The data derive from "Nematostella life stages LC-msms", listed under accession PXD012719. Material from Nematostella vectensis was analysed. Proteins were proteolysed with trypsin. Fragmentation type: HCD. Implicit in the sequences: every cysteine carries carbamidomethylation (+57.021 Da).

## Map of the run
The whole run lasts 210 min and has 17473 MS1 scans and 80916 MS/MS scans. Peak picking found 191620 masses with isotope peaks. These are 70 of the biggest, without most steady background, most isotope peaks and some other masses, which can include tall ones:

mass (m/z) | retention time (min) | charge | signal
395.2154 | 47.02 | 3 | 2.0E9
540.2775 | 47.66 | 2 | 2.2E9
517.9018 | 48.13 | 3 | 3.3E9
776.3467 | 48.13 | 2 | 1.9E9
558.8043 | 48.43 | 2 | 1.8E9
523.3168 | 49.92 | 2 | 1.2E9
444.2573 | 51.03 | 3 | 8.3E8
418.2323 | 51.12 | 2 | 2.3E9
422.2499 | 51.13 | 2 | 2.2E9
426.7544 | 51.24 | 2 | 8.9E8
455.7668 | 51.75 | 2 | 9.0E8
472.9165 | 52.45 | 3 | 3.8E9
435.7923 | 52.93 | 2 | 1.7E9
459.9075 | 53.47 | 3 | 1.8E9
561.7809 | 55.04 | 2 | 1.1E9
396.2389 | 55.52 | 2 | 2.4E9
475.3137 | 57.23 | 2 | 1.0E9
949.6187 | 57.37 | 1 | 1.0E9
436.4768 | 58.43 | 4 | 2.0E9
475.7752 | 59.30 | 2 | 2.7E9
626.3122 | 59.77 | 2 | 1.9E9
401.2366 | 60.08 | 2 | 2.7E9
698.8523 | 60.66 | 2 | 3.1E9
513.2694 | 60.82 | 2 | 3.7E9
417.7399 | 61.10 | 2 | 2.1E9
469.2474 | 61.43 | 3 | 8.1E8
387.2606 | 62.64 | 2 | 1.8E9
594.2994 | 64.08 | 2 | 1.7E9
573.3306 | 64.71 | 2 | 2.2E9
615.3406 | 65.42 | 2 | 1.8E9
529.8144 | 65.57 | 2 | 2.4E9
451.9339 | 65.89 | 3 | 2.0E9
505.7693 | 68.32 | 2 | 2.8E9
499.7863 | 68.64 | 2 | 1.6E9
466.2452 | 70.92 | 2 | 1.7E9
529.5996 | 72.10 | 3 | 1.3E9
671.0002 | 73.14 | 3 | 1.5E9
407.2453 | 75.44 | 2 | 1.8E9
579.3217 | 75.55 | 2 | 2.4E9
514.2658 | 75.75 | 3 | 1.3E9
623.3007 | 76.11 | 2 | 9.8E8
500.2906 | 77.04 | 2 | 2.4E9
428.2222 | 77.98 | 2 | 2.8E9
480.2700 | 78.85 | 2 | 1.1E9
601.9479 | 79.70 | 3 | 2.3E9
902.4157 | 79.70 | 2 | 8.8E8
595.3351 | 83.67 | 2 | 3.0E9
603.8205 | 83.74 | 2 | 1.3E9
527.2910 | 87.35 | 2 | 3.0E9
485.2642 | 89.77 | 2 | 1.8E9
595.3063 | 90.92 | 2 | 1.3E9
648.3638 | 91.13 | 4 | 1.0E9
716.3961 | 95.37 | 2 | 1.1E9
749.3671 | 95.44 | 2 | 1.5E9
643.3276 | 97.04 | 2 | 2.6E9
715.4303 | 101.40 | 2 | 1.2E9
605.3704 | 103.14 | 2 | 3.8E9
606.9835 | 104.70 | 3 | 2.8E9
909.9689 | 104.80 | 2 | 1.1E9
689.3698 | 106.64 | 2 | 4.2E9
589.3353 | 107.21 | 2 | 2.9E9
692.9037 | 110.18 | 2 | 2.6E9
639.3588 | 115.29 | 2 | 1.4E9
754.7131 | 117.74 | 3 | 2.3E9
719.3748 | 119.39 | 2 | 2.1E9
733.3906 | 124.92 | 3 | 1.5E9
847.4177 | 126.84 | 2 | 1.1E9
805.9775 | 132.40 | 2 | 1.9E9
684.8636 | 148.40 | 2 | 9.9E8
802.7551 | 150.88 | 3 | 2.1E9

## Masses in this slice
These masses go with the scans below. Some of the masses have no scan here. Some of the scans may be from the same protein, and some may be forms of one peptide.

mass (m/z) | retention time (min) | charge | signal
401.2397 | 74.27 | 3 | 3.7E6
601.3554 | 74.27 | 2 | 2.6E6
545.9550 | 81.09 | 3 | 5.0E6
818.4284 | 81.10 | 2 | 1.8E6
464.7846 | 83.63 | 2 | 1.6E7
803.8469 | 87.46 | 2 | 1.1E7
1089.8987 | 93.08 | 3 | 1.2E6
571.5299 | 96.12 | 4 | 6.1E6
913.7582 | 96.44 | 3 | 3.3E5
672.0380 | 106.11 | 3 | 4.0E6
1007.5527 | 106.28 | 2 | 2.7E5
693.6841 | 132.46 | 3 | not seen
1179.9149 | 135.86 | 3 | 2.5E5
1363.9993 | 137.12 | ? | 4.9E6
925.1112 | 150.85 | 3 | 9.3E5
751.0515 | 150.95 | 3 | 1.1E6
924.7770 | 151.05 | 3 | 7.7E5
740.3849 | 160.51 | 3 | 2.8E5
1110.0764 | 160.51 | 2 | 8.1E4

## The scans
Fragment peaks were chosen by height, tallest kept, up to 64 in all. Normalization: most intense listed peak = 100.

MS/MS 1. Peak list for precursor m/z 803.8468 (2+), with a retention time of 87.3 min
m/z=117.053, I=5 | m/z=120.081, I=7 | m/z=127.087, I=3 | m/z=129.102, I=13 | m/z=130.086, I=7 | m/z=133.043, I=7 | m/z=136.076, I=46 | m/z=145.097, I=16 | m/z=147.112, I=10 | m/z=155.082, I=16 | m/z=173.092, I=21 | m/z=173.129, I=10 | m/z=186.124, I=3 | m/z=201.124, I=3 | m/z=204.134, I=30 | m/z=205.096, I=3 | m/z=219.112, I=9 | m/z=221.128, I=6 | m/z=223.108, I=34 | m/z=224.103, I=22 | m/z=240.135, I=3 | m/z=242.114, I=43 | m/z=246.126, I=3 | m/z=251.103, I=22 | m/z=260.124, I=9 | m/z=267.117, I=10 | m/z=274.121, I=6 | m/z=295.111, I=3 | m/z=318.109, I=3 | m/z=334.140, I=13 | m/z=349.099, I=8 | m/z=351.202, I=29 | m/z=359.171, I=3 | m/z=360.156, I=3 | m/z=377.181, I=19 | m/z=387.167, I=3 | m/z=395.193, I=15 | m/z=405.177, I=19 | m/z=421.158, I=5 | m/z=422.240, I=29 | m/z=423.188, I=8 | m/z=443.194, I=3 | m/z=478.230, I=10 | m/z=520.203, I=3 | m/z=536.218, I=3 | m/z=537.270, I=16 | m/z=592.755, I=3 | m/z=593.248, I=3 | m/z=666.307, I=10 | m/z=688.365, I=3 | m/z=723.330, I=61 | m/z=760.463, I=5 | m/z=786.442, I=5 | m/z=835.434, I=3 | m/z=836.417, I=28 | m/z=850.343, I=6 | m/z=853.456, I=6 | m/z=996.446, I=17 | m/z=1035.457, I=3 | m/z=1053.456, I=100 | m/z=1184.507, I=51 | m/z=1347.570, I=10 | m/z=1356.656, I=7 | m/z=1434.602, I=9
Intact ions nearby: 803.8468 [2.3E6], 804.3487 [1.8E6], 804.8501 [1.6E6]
Fragment annotation: y7 723.330, y11 1184.507, imm. Y 136.076, b3-H2O 242.114, SY-CO internal 223.108, y2 204.134, y3 351.202, y4 422.240, y8 836.417, SY internal 251.103, b2 173.092, b4-H2O 405.177, y9 996.446, y5 537.270, a2 145.097, b2-H2O 155.082, a4 395.193, y1-H2O 129.102, DAF internal 334.140, y1 147.112, YM-CO internal 267.117, y6 666.307, y12 1347.570, y13 1434.602, AF internal 219.112, b3 260.124, b4 423.188, MGC internal 349.099, imm. C(cam) 133.043, imm. F 120.081, y1-NH3 130.086, CI internal 274.121, y11^2+ 592.755, FG internal 205.096, y2-H2O 186.124, YM internal 295.111, CI-CO internal 246.126, y10-H2O 1035.457, b5-H2O 536.218
Call: ATSYMGCIGEDAFGK (confidence 99%)
Protein: Adenosine kinase (NEMVEDRAFT_v1g163941, A7RXR7)

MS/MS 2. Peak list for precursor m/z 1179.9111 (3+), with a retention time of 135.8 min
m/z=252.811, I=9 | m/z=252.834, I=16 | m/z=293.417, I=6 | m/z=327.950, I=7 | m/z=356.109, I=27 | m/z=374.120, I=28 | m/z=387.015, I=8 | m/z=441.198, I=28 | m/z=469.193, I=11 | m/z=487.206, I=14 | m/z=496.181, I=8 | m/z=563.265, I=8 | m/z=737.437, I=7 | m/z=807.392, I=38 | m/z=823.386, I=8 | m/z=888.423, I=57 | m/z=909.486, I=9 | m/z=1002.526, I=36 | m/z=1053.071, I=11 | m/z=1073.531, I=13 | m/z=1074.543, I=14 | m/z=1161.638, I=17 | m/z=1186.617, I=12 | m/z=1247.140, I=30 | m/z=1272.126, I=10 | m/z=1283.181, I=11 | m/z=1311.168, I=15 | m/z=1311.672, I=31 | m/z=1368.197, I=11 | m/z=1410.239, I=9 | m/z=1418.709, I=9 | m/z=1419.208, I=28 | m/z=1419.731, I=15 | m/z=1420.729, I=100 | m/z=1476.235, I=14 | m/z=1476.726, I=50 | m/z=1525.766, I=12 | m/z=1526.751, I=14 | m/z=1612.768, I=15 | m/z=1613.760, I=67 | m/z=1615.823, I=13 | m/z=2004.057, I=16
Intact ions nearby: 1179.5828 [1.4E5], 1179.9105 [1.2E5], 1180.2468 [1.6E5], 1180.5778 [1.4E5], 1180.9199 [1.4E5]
Fragment annotation: y7 888.423, y28^2+ isotope 1476.726, y18^2+ 1002.526, y25^2+ isotope 1311.672, y23^2+ 1247.140, b3 374.120, y27^2+ isotope 1419.208, b3-H2O 356.109, y18 2004.057, y25^2+ 1311.168, b4 487.206, y28^2+ 1476.235, y9 isotope 1074.543, y9 1073.531, y29^2+ 1525.766, y10 1186.617, b4-H2O 469.193, y26^2+ 1368.197, y27^2+ 1418.709, y4 563.265
Call: EEDIVDTNGAGDAFVGGYLSQLVLGKPVEECVR selected as M+1 (confidence 85%)
Protein: Adenosine kinase (NEMVEDRAFT_v1g163941, A7RXR7)

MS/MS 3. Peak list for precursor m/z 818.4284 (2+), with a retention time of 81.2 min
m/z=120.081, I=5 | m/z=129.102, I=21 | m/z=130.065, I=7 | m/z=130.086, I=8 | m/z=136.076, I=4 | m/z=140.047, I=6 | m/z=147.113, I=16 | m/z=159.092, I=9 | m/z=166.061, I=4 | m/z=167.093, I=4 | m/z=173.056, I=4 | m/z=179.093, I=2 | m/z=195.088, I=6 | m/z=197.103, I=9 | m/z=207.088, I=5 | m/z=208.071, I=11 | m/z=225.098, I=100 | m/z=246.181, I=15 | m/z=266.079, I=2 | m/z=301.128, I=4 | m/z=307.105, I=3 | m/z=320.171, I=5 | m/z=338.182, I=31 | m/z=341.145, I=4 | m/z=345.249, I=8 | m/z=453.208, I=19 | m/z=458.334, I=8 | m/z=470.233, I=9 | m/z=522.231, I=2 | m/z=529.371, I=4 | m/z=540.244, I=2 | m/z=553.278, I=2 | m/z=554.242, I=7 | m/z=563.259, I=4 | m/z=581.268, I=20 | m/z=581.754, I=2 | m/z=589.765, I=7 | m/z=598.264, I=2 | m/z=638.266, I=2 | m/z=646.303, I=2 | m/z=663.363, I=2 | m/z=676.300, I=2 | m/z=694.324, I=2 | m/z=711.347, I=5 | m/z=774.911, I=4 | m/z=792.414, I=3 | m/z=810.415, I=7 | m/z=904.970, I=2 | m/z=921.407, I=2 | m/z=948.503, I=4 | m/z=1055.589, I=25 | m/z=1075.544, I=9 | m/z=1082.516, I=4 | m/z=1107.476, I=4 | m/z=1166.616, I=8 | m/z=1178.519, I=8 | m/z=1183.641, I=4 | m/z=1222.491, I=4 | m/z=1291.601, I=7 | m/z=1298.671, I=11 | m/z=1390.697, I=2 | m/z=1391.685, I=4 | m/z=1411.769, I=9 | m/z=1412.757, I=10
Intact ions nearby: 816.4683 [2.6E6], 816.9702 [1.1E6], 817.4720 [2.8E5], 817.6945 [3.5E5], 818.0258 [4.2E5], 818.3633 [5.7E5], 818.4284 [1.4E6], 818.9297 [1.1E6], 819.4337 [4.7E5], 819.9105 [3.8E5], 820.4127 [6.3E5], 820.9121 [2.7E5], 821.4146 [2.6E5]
Fragment annotation: b2 225.098, b3 338.182, y9 1055.589, y1-H2O 129.102, b5 581.268, b4 453.208, y1 147.113, y2 246.181, y11 1298.671, a2 197.103, imm. W 159.092, y12 1411.769, b10 1178.519, y3 345.249, y1-NH3 130.086, y4 458.334, y10-NH3 1166.616, b11 1291.601, b9^2+ 554.242, b10^2+ 589.765, b3-H2O 320.171, b2-H2O 207.088, PENWAL internal 711.347, y5 529.371, DQP internal 341.145, y10 1183.641, NW internal 301.128, b9 1107.476, b5-H2O 563.259, y13^2+ 774.911, PENWA internal 598.264, b8 921.407, b11^2+ 646.303
Call: SHLDQPENWALVVK (confidence 99%)
Protein: Adenosine kinase (NEMVEDRAFT_v1g163941, A7RXR7)

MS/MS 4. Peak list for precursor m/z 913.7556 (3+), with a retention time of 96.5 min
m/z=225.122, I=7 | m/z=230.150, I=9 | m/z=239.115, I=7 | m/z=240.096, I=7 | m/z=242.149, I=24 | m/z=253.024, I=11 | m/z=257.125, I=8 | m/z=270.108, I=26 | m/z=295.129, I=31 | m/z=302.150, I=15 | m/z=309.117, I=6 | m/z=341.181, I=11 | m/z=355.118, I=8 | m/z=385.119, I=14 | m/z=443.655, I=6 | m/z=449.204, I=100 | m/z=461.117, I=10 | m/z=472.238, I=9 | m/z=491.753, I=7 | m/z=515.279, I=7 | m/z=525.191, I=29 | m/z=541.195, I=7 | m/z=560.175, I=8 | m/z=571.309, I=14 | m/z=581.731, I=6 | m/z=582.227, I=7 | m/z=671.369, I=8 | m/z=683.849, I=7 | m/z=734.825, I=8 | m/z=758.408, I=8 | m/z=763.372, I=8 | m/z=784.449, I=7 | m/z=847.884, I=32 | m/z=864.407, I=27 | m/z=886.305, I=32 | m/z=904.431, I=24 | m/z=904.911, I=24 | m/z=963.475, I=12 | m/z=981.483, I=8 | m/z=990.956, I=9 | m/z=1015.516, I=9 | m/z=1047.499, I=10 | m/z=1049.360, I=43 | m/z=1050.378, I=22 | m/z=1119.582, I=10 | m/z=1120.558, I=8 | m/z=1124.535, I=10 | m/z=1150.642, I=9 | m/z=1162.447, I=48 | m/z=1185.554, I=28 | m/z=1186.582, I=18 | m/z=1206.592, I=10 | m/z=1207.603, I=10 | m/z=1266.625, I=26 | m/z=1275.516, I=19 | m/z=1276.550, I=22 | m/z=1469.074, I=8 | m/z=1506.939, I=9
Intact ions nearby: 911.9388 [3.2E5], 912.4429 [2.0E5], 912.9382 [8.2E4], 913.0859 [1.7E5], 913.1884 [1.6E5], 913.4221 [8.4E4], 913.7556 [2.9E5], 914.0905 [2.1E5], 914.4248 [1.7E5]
Fragment annotation: y4 449.204, b9 1162.447, b8 1049.360, b7 886.305, y2 295.129, b8^2+ 525.191, y8 864.407, IQ internal 242.149, b10 1275.516, PGF internal 302.150, y9 963.475, y12 isotope 1207.603, y11 1119.582, y12 1206.592, TK internal 230.150, QQ internal 257.125, y7 763.372, b3 355.118, b9^2+ isotope 582.227, b4 541.195, b9^2+ 581.731, b7^2+ 443.655
Call: CGHWCANYIIQQSGVVTKGEPGFE selected as M+2 (confidence 98%)
Protein: Adenosine kinase (NEMVEDRAFT_v1g163941, A7RXR7)

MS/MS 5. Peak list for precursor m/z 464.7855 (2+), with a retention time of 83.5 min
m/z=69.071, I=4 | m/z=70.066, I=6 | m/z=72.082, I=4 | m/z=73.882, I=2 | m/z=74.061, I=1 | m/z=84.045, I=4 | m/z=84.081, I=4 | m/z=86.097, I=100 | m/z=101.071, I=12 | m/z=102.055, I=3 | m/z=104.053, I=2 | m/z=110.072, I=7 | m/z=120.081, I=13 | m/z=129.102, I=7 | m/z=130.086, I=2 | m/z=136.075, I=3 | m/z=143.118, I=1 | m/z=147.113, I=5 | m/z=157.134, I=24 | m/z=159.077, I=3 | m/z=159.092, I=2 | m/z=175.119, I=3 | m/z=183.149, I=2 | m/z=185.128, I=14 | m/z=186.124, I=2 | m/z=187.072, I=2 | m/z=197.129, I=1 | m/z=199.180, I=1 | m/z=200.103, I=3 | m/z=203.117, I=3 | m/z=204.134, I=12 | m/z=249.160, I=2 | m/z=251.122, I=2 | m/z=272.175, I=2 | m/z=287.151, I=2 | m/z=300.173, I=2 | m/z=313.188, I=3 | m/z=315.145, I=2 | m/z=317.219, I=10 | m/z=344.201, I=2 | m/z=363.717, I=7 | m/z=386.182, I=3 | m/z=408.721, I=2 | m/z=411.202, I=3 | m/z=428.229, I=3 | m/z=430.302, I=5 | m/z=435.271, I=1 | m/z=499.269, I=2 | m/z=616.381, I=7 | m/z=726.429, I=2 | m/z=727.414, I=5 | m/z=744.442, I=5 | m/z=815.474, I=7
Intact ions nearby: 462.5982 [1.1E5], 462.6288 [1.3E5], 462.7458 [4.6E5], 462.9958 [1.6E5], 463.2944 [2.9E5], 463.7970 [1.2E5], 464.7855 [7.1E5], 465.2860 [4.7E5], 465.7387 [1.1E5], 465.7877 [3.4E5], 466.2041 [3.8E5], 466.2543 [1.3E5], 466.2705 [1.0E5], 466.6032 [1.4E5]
Fragment annotation: imm. L/I 86.097, a2 157.134, b2 185.128, imm. Q 101.071, y2 204.134, y3 317.219, y1-H2O 129.102, y5 616.381, y7 815.474, y1 147.113, y4 430.302, y6 744.442, y6-NH3 727.414, imm. K-NH3 84.081, imm. Q-NH3 84.045, QWL internal 428.229, AQW internal 386.182, b3 313.188, AQ internal 200.103, WL internal 300.173, y1-NH3 130.086, QW internal 315.145, b4 499.269, imm. W 159.092, WL-CO internal 272.175, QW-CO internal 287.151, y2-H2O 186.124
Call: IAQWLLGK (confidence 99%)
Protein: Adenosine kinase (NEMVEDRAFT_v1g163941, A7RXR7)

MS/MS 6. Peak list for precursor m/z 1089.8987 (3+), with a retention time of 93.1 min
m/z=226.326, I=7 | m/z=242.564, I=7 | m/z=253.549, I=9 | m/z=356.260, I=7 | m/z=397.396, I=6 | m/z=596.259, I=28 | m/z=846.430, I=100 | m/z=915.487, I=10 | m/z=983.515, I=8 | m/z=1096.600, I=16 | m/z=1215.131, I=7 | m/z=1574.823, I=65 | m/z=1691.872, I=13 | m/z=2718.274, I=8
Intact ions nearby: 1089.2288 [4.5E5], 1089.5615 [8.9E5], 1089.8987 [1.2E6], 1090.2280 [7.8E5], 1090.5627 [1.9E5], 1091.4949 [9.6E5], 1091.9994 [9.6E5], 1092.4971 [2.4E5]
Fragment annotation: b14^2+ 846.430, y13 1574.823, b14 1691.872
Call: DDEQKFIQNLSLFLCSFLKEHGQLVEK selected as M+2 (confidence 30%)
Protein: Exportin-1 (NEMVEDRAFT_v1g182854, A7RWU3), if the peptide is right

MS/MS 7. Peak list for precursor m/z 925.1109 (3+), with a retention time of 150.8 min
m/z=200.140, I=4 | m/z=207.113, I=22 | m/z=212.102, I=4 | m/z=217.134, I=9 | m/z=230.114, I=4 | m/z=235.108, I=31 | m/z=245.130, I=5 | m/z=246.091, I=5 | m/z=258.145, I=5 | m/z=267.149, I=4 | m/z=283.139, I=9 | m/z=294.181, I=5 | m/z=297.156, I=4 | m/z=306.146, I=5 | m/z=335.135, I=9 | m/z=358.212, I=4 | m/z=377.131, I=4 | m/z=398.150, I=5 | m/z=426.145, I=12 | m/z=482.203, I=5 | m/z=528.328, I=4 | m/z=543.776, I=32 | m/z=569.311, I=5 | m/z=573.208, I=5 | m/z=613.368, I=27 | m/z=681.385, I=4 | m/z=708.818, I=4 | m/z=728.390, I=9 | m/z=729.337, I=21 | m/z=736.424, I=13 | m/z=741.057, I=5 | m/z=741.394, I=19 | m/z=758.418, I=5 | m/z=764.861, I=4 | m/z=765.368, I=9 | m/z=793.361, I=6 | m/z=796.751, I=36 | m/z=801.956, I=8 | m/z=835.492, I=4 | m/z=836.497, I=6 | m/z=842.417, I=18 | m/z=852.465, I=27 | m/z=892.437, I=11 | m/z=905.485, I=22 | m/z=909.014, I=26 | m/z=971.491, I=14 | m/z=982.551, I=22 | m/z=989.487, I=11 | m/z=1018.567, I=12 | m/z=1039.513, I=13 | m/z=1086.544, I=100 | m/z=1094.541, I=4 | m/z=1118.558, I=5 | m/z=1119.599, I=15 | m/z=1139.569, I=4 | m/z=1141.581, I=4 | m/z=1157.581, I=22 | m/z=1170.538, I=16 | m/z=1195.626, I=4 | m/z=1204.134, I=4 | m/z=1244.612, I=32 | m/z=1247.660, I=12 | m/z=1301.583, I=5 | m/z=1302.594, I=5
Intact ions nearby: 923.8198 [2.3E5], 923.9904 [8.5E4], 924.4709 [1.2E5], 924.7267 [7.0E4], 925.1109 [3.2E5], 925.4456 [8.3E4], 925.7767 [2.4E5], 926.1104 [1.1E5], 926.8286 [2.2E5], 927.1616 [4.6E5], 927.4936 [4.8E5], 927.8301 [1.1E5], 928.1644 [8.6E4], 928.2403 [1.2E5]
Fragment annotation: y8 1086.544, y8^2+ 543.776, y10 1244.612, b2 235.108, a2 207.113, y9 1157.581, y5 729.337, y6 842.417, b10 1170.538, b9 1039.513, b8 892.437, y7 989.487, b13^2+ isotope 765.368, PF-CO internal 217.134, b11 isotope 1302.594, b3 306.146, b11 1301.583, MN internal 246.091, y4 569.311, PF internal 245.130, y2 294.181, b13^2+ 764.861, PFL internal 358.212, MMN internal 377.131
Call: YAAETDKLFMMNLSAPFLCQFFK selected as M+1 (confidence 95%)
Protein: Adenosine kinase (NEMVEDRAFT_v1g163941, A7RXR7)

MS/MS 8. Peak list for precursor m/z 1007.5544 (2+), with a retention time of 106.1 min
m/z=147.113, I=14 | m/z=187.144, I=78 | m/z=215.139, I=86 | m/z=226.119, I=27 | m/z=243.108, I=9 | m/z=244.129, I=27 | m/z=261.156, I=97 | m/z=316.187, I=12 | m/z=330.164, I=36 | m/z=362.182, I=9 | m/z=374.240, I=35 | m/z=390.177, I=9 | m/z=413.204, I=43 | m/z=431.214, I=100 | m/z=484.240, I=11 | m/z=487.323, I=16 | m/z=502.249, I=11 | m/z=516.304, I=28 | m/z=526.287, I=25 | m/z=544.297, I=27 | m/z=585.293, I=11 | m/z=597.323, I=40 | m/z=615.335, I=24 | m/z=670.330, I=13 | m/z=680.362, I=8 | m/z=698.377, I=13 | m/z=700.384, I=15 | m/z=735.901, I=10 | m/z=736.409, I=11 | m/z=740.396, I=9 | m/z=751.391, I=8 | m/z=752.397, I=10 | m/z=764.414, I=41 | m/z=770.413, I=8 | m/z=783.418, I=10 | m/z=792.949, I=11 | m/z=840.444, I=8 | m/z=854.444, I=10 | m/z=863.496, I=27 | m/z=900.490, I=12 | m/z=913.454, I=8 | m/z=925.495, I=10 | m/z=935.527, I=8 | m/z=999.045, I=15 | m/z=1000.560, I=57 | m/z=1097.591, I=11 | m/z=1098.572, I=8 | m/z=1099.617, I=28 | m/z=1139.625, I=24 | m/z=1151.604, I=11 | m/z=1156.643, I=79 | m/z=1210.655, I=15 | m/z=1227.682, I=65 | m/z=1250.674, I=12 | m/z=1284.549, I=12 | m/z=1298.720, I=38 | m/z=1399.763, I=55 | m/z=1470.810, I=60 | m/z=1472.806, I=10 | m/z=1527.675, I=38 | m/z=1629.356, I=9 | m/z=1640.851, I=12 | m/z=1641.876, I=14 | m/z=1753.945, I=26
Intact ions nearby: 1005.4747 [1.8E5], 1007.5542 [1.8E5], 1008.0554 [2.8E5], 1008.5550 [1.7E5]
Fragment annotation: b4 431.214, y2 261.156, b2 215.139, y10 1156.643, a2 187.144, y11 1227.682, y14 1470.810, y8 1000.560, y13 1399.763, b4-H2O 413.204, b6-H2O 597.323, y12 1298.720, LTD internal 330.164, y3 374.240, a5 516.304, y9 1099.617, b5 544.297, y7 863.496, y2-NH3 244.129, b17 1753.945, b5-H2O 526.287, b6 615.335, y10-NH3 1139.625, y4 487.323, y13^2+ 700.384, y11-NH3 1210.655, parent-NH3^2+ 999.045, y1 147.113, b7-H2O 698.377, b16 1640.851, y17^2+ 900.490, b3 316.187, b13 1250.674, b12 1151.604, y14^2+ isotope 736.409, y14^2+ 735.901, b18-H2O^2+ 925.495, b9-H2O 840.444
Call: TLTDIATAAGVHVNYLINK (confidence 99%)
Protein: Adenosine kinase (NEMVEDRAFT_v1g163941, A7RXR7)

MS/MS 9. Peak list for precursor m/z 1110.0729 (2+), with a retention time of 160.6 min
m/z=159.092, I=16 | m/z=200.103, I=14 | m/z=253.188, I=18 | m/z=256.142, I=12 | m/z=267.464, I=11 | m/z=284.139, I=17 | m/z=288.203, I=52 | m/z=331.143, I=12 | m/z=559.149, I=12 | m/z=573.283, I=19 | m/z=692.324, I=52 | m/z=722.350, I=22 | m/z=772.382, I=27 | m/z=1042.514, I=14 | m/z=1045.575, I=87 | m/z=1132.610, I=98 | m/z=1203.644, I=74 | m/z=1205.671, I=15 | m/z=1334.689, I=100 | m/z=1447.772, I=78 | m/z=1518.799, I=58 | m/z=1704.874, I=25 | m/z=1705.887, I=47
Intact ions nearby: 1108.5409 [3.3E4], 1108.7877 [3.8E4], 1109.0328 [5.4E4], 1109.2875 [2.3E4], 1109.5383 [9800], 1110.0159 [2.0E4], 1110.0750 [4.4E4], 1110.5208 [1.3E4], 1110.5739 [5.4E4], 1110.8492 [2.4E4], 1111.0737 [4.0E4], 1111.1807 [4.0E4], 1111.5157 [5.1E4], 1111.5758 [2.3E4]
Fragment annotation: y12 1334.689, y10 1132.610, y9 1045.575, y13 1447.772, y11 1203.644, y14 1518.799, y2 288.203, y15 isotope 1705.887, b7 772.382, y15 1704.874, y6 722.350, imm. W 159.092, b2 200.103, b3 331.143
Call: AQMALWAIMASPLIMSTDLR (confidence 99%)
Protein: Alpha-galactosidase (NEMVEDRAFT_v1g170108, A7SFR2)

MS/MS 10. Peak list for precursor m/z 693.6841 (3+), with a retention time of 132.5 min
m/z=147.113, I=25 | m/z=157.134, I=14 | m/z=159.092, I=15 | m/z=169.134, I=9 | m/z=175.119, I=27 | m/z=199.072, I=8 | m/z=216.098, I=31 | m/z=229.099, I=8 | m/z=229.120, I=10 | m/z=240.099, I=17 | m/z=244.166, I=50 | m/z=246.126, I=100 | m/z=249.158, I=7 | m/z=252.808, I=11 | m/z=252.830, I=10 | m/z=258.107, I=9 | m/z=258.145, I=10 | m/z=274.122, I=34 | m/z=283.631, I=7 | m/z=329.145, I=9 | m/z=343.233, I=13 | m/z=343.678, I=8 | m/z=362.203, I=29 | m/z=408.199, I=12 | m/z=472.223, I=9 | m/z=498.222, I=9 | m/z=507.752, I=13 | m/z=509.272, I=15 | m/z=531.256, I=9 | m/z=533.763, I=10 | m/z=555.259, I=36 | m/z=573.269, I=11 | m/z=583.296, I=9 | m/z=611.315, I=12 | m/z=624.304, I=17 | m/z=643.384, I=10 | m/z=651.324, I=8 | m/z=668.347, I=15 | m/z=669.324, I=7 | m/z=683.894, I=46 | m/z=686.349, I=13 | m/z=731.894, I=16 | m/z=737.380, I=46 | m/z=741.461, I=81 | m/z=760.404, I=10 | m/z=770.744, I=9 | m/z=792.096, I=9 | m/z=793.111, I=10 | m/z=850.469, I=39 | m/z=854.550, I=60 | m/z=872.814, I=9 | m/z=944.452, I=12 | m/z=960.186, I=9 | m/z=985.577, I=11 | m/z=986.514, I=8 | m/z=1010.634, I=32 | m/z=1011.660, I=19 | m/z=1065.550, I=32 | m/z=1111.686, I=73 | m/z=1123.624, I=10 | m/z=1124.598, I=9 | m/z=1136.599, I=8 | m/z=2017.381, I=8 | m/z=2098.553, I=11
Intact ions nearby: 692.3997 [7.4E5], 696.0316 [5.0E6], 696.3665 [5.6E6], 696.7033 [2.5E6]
Fragment annotation: y6 737.380, y7 850.469, b6-H2O 555.259, AMA internal 274.122, y9 1065.550, y3 362.203, y1 147.113, y5 624.304, y4 509.272, b7-H2O 668.347, b7 686.349, b6 573.269, y2-NH3 258.145, b5 472.223, EQA internal 329.145, y10 1136.599
Call: PTAMATIEQASQLLDFSQK (confidence 99%)
Protein: Exportin-1 (NEMVEDRAFT_v1g182854, A7RWU3)

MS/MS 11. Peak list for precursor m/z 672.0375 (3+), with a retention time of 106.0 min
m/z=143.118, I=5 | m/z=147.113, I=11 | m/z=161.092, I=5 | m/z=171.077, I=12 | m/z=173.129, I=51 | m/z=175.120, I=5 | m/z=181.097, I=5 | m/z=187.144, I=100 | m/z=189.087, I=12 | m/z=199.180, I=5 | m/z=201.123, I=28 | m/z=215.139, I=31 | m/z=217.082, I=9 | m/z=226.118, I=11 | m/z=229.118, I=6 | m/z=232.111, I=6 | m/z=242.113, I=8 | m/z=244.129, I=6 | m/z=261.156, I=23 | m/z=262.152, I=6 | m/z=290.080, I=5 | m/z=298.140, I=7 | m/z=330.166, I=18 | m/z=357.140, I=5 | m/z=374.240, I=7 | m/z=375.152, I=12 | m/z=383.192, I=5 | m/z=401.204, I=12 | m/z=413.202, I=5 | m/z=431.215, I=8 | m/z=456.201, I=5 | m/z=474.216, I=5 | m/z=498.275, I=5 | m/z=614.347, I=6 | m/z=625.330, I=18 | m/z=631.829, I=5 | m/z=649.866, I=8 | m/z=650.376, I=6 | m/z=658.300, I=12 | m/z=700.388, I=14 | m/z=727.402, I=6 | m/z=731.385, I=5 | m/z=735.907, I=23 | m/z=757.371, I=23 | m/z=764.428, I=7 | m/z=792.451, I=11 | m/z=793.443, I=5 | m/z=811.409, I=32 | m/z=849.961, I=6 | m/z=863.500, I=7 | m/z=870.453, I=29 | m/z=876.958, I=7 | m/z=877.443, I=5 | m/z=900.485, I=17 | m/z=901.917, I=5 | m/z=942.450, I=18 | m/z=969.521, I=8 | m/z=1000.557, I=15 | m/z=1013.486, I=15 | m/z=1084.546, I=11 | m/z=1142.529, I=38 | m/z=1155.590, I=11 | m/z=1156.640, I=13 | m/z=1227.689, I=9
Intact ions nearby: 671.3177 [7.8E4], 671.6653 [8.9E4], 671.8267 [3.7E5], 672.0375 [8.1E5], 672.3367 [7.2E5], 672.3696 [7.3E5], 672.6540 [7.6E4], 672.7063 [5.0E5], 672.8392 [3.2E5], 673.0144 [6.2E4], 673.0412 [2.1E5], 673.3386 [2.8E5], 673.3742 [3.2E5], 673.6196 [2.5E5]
The same neutral mass as scan 8, at another charge and at about the same time. Recurring here: that scan's y3, y7, y8, y10, y11, y13^2+, y14^2+ and y17^2+.
Fragment annotation: a2 187.144, b2 215.139, DI-CO internal 201.123, y2 261.156, y14^2+ 735.907, LTD internal 330.166, y17^2+ 900.485, y8 1000.557, y13^2+ 700.388, y10 1156.640, TD-CO internal 189.087, TDIA internal 401.204, y1 147.113, y15^2+ 792.451, TD internal 217.082, y11 1227.689, y12^2+ 649.866, b4 431.215, y6 764.428, y3 374.240, y7 863.500, y2-NH3 244.129, y16^2+ 849.961, DI internal 229.118, y11^2+ 614.347, b4-H2O 413.202
Call: TLTDIATAAGVHVNYLINK (confidence 99%)
Protein: Adenosine kinase (NEMVEDRAFT_v1g163941, A7RXR7)

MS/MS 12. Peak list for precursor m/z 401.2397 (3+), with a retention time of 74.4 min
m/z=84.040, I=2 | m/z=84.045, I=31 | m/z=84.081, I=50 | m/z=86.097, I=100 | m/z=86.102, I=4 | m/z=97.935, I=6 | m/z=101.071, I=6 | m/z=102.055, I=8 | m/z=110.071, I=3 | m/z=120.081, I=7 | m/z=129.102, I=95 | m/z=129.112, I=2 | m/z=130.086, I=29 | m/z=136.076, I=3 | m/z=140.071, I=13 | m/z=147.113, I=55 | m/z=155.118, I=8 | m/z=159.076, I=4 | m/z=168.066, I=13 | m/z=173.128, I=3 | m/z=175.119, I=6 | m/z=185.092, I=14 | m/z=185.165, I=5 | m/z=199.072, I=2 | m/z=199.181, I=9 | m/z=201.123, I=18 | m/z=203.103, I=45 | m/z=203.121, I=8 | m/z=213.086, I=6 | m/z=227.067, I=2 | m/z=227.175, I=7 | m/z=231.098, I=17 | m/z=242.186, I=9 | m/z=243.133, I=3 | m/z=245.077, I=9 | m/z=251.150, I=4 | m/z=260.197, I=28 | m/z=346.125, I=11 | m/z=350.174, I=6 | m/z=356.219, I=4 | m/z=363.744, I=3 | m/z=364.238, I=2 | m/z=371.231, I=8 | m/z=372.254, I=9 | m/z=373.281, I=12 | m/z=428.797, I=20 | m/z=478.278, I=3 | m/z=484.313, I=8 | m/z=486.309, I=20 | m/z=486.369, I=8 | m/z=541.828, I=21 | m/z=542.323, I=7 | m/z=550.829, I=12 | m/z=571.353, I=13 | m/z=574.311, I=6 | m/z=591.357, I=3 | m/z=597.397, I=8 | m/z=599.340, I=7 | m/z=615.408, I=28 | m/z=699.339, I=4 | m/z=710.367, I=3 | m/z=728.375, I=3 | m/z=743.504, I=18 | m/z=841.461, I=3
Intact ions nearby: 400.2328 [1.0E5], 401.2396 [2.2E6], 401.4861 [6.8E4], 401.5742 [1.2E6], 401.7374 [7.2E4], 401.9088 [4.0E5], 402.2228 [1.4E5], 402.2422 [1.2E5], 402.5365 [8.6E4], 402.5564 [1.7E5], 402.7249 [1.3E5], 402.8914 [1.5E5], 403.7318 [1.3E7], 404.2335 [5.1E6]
Fragment annotation: imm. L/I 86.097, y1-H2O 129.102, y1 147.113, imm. K-NH3 84.081, a2 203.103, imm. E-H2O 84.045, y1-NH3 130.086, y5 615.408, y2 260.197, y9-H2O^2+ 541.828, y7^2+ 428.797, y8^2+ 486.309, y6 743.504, b2 231.098, y9^2+ 550.829, y3 373.281, b3 346.125, II-CO internal 199.181, y6^2+ 372.254, y2-H2O 242.186, ED internal 245.077, LKEI internal 484.313, imm. E 102.055, LKE internal 371.231, y5-H2O 597.397, y4 486.369, II internal 227.175, y9-NH3^2+ 542.323, b2-H2O 213.086, EII internal 356.219, y6-NH3^2+ 363.744, EI internal 243.133, ED-H2O internal 227.067
Call: TEDLKEIILK (confidence 99%)
Protein: Adenosine kinase (NEMVEDRAFT_v1g163941, A7RXR7)

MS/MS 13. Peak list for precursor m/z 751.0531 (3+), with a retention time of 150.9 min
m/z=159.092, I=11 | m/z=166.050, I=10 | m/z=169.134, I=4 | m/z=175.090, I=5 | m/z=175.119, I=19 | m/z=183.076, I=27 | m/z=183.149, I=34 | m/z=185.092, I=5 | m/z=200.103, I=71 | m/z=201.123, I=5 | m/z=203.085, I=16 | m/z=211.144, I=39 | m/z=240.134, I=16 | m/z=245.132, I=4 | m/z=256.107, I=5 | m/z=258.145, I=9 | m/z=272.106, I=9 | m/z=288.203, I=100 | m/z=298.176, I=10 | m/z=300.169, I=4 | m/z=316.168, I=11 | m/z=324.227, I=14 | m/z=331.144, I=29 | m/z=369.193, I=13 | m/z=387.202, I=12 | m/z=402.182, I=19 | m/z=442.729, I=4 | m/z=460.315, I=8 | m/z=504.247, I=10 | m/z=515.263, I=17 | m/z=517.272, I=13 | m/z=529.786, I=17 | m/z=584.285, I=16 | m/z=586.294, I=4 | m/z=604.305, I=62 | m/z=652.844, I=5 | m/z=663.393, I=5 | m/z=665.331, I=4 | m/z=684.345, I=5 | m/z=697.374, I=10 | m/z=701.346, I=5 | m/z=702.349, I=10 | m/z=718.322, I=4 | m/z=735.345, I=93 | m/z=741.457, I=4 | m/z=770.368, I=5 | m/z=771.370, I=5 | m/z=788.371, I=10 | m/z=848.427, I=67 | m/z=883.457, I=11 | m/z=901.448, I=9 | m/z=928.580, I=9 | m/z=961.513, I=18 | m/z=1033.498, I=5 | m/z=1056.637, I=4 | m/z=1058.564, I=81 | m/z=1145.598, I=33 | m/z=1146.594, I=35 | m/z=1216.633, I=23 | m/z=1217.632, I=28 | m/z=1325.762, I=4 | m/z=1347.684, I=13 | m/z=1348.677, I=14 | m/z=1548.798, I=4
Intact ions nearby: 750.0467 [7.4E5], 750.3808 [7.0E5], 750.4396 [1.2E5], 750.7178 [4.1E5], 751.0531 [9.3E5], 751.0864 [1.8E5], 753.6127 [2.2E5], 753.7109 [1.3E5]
Fragment annotation: y2 288.203, b2 200.103, b3 331.144, b2-NH3 183.076, b4 402.182, y1 175.119, b5 515.263, PLI internal 324.227, ALW[Oxidation] internal 387.202, imm. W 159.092, b8-H2O 883.457, MAL internal 316.168, b7 788.371, SPL internal 298.176, b8 901.448, b7-H2O 770.368
Call: AQMALW[Oxidation]AIMASPLIM[Oxidation]STDLR (confidence 20%); alternatively AQMALW[Oxidation]AIM[Oxidation]ASPLIMSTDLR (confidence 15%)
Protein: Alpha-galactosidase (NEMVEDRAFT_v1g170108, A7SFR2), if the peptide is right

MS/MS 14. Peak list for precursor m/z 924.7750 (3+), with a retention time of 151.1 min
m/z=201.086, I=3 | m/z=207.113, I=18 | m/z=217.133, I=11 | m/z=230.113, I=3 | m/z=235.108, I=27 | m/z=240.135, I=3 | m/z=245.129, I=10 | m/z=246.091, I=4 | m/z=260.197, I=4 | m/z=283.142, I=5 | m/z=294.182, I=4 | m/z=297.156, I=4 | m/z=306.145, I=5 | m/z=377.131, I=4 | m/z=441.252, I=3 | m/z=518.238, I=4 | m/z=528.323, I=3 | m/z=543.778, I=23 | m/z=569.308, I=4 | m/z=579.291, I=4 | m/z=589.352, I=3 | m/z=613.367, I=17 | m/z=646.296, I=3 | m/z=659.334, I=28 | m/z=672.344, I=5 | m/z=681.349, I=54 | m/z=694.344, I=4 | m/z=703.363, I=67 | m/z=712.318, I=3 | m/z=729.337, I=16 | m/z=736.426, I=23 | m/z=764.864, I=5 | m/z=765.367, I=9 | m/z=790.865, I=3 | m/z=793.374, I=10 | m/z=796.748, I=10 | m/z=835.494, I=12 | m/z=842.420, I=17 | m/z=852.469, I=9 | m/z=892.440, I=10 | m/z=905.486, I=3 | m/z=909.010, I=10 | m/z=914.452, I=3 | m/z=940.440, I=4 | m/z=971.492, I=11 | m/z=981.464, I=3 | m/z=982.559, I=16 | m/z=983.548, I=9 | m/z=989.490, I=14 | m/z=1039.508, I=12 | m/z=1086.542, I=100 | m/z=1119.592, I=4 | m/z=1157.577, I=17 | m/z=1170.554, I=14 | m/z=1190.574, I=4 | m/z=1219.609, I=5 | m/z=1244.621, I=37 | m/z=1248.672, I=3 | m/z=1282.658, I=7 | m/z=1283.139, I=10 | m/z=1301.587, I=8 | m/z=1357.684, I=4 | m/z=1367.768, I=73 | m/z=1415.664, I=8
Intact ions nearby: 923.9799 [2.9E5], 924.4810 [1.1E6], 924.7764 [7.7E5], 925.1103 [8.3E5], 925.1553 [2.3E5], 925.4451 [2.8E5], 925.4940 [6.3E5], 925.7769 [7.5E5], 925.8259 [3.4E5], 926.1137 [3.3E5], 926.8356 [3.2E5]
Fragment annotation: y8 1086.542, y10 1244.621, b2 235.108, y8^2+ 543.778, a2 207.113, y9 1157.577, y6 842.420, y5 729.337, b10 1170.554, y7 989.490, b9 1039.508, PF-CO internal 217.133, y13-NH3^2+ 793.374, PF internal 245.129, b8 892.440, b11 1301.587, b3 306.145, b13^2+ 764.864, y4 569.308, MN internal 246.091, y2 294.182, y11 1357.684, MMN internal 377.131, y9^2+ 579.291, AE internal 201.086, y3 441.252, y5-NH3 712.318
Call: YAAETDKLFMMNLSAPFLCQFFK (confidence 99%)
Protein: Adenosine kinase (NEMVEDRAFT_v1g163941, A7RXR7)

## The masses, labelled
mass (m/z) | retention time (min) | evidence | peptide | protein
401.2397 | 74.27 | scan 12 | TEDLKEIILK | Adenosine kinase (A7RXR7)
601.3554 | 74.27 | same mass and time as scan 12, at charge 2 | TEDLKEIILK | Adenosine kinase (A7RXR7)
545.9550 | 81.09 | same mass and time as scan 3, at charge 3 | SHLDQPENWALVVK | Adenosine kinase (A7RXR7)
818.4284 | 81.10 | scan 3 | SHLDQPENWALVVK | Adenosine kinase (A7RXR7)
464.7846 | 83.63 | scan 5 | IAQWLLGK | Adenosine kinase (A7RXR7)
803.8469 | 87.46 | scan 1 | ATSYMGCIGEDAFGK | Adenosine kinase (A7RXR7)
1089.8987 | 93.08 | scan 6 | DDEQKFIQNLSLFLCSFLKEHGQLVEK selected as M+2 (only a guess) | Exportin-1 (A7RWU3), if the peptide is right
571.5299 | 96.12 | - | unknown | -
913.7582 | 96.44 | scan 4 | CGHWCANYIIQQSGVVTKGEPGFE selected as M+2 | Adenosine kinase (A7RXR7)
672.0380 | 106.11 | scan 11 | TLTDIATAAGVHVNYLINK | Adenosine kinase (A7RXR7)
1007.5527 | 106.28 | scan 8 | TLTDIATAAGVHVNYLINK | Adenosine kinase (A7RXR7)
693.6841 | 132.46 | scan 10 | PTAMATIEQASQLLDFSQK | Exportin-1 (A7RWU3)
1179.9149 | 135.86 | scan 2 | EEDIVDTNGAGDAFVGGYLSQLVLGKPVEECVR selected as M+1 | Adenosine kinase (A7RXR7)
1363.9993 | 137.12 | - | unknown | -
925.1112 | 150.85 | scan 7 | YAAETDKLFMMNLSAPFLCQFFK selected as M+1 | Adenosine kinase (A7RXR7)
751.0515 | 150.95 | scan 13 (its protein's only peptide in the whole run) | AQMALW[Oxidation]AIMASPLIM[Oxidation]STDLR (only a guess) | Alpha-galactosidase (A7SFR2), if the peptide is right (rests on one peptide)
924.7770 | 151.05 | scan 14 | YAAETDKLFMMNLSAPFLCQFFK | Adenosine kinase (A7RXR7)
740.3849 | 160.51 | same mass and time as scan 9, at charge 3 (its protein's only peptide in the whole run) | AQMALWAIMASPLIMSTDLR | Alpha-galactosidase (A7SFR2) (rests on one peptide)
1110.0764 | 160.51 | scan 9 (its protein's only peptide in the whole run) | AQMALWAIMASPLIMSTDLR | Alpha-galactosidase (A7SFR2) (rests on one peptide)

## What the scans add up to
- Scans 1, 2, 3, 4, 5, 7, 8, 11, 12 and 14: 8 peptides of Adenosine kinase (NEMVEDRAFT_v1g163941, A7RXR7). These scans cover residues 80-87, 91-124, 155-168, 192-214, 245-254 and 296-352 of its 352 residues.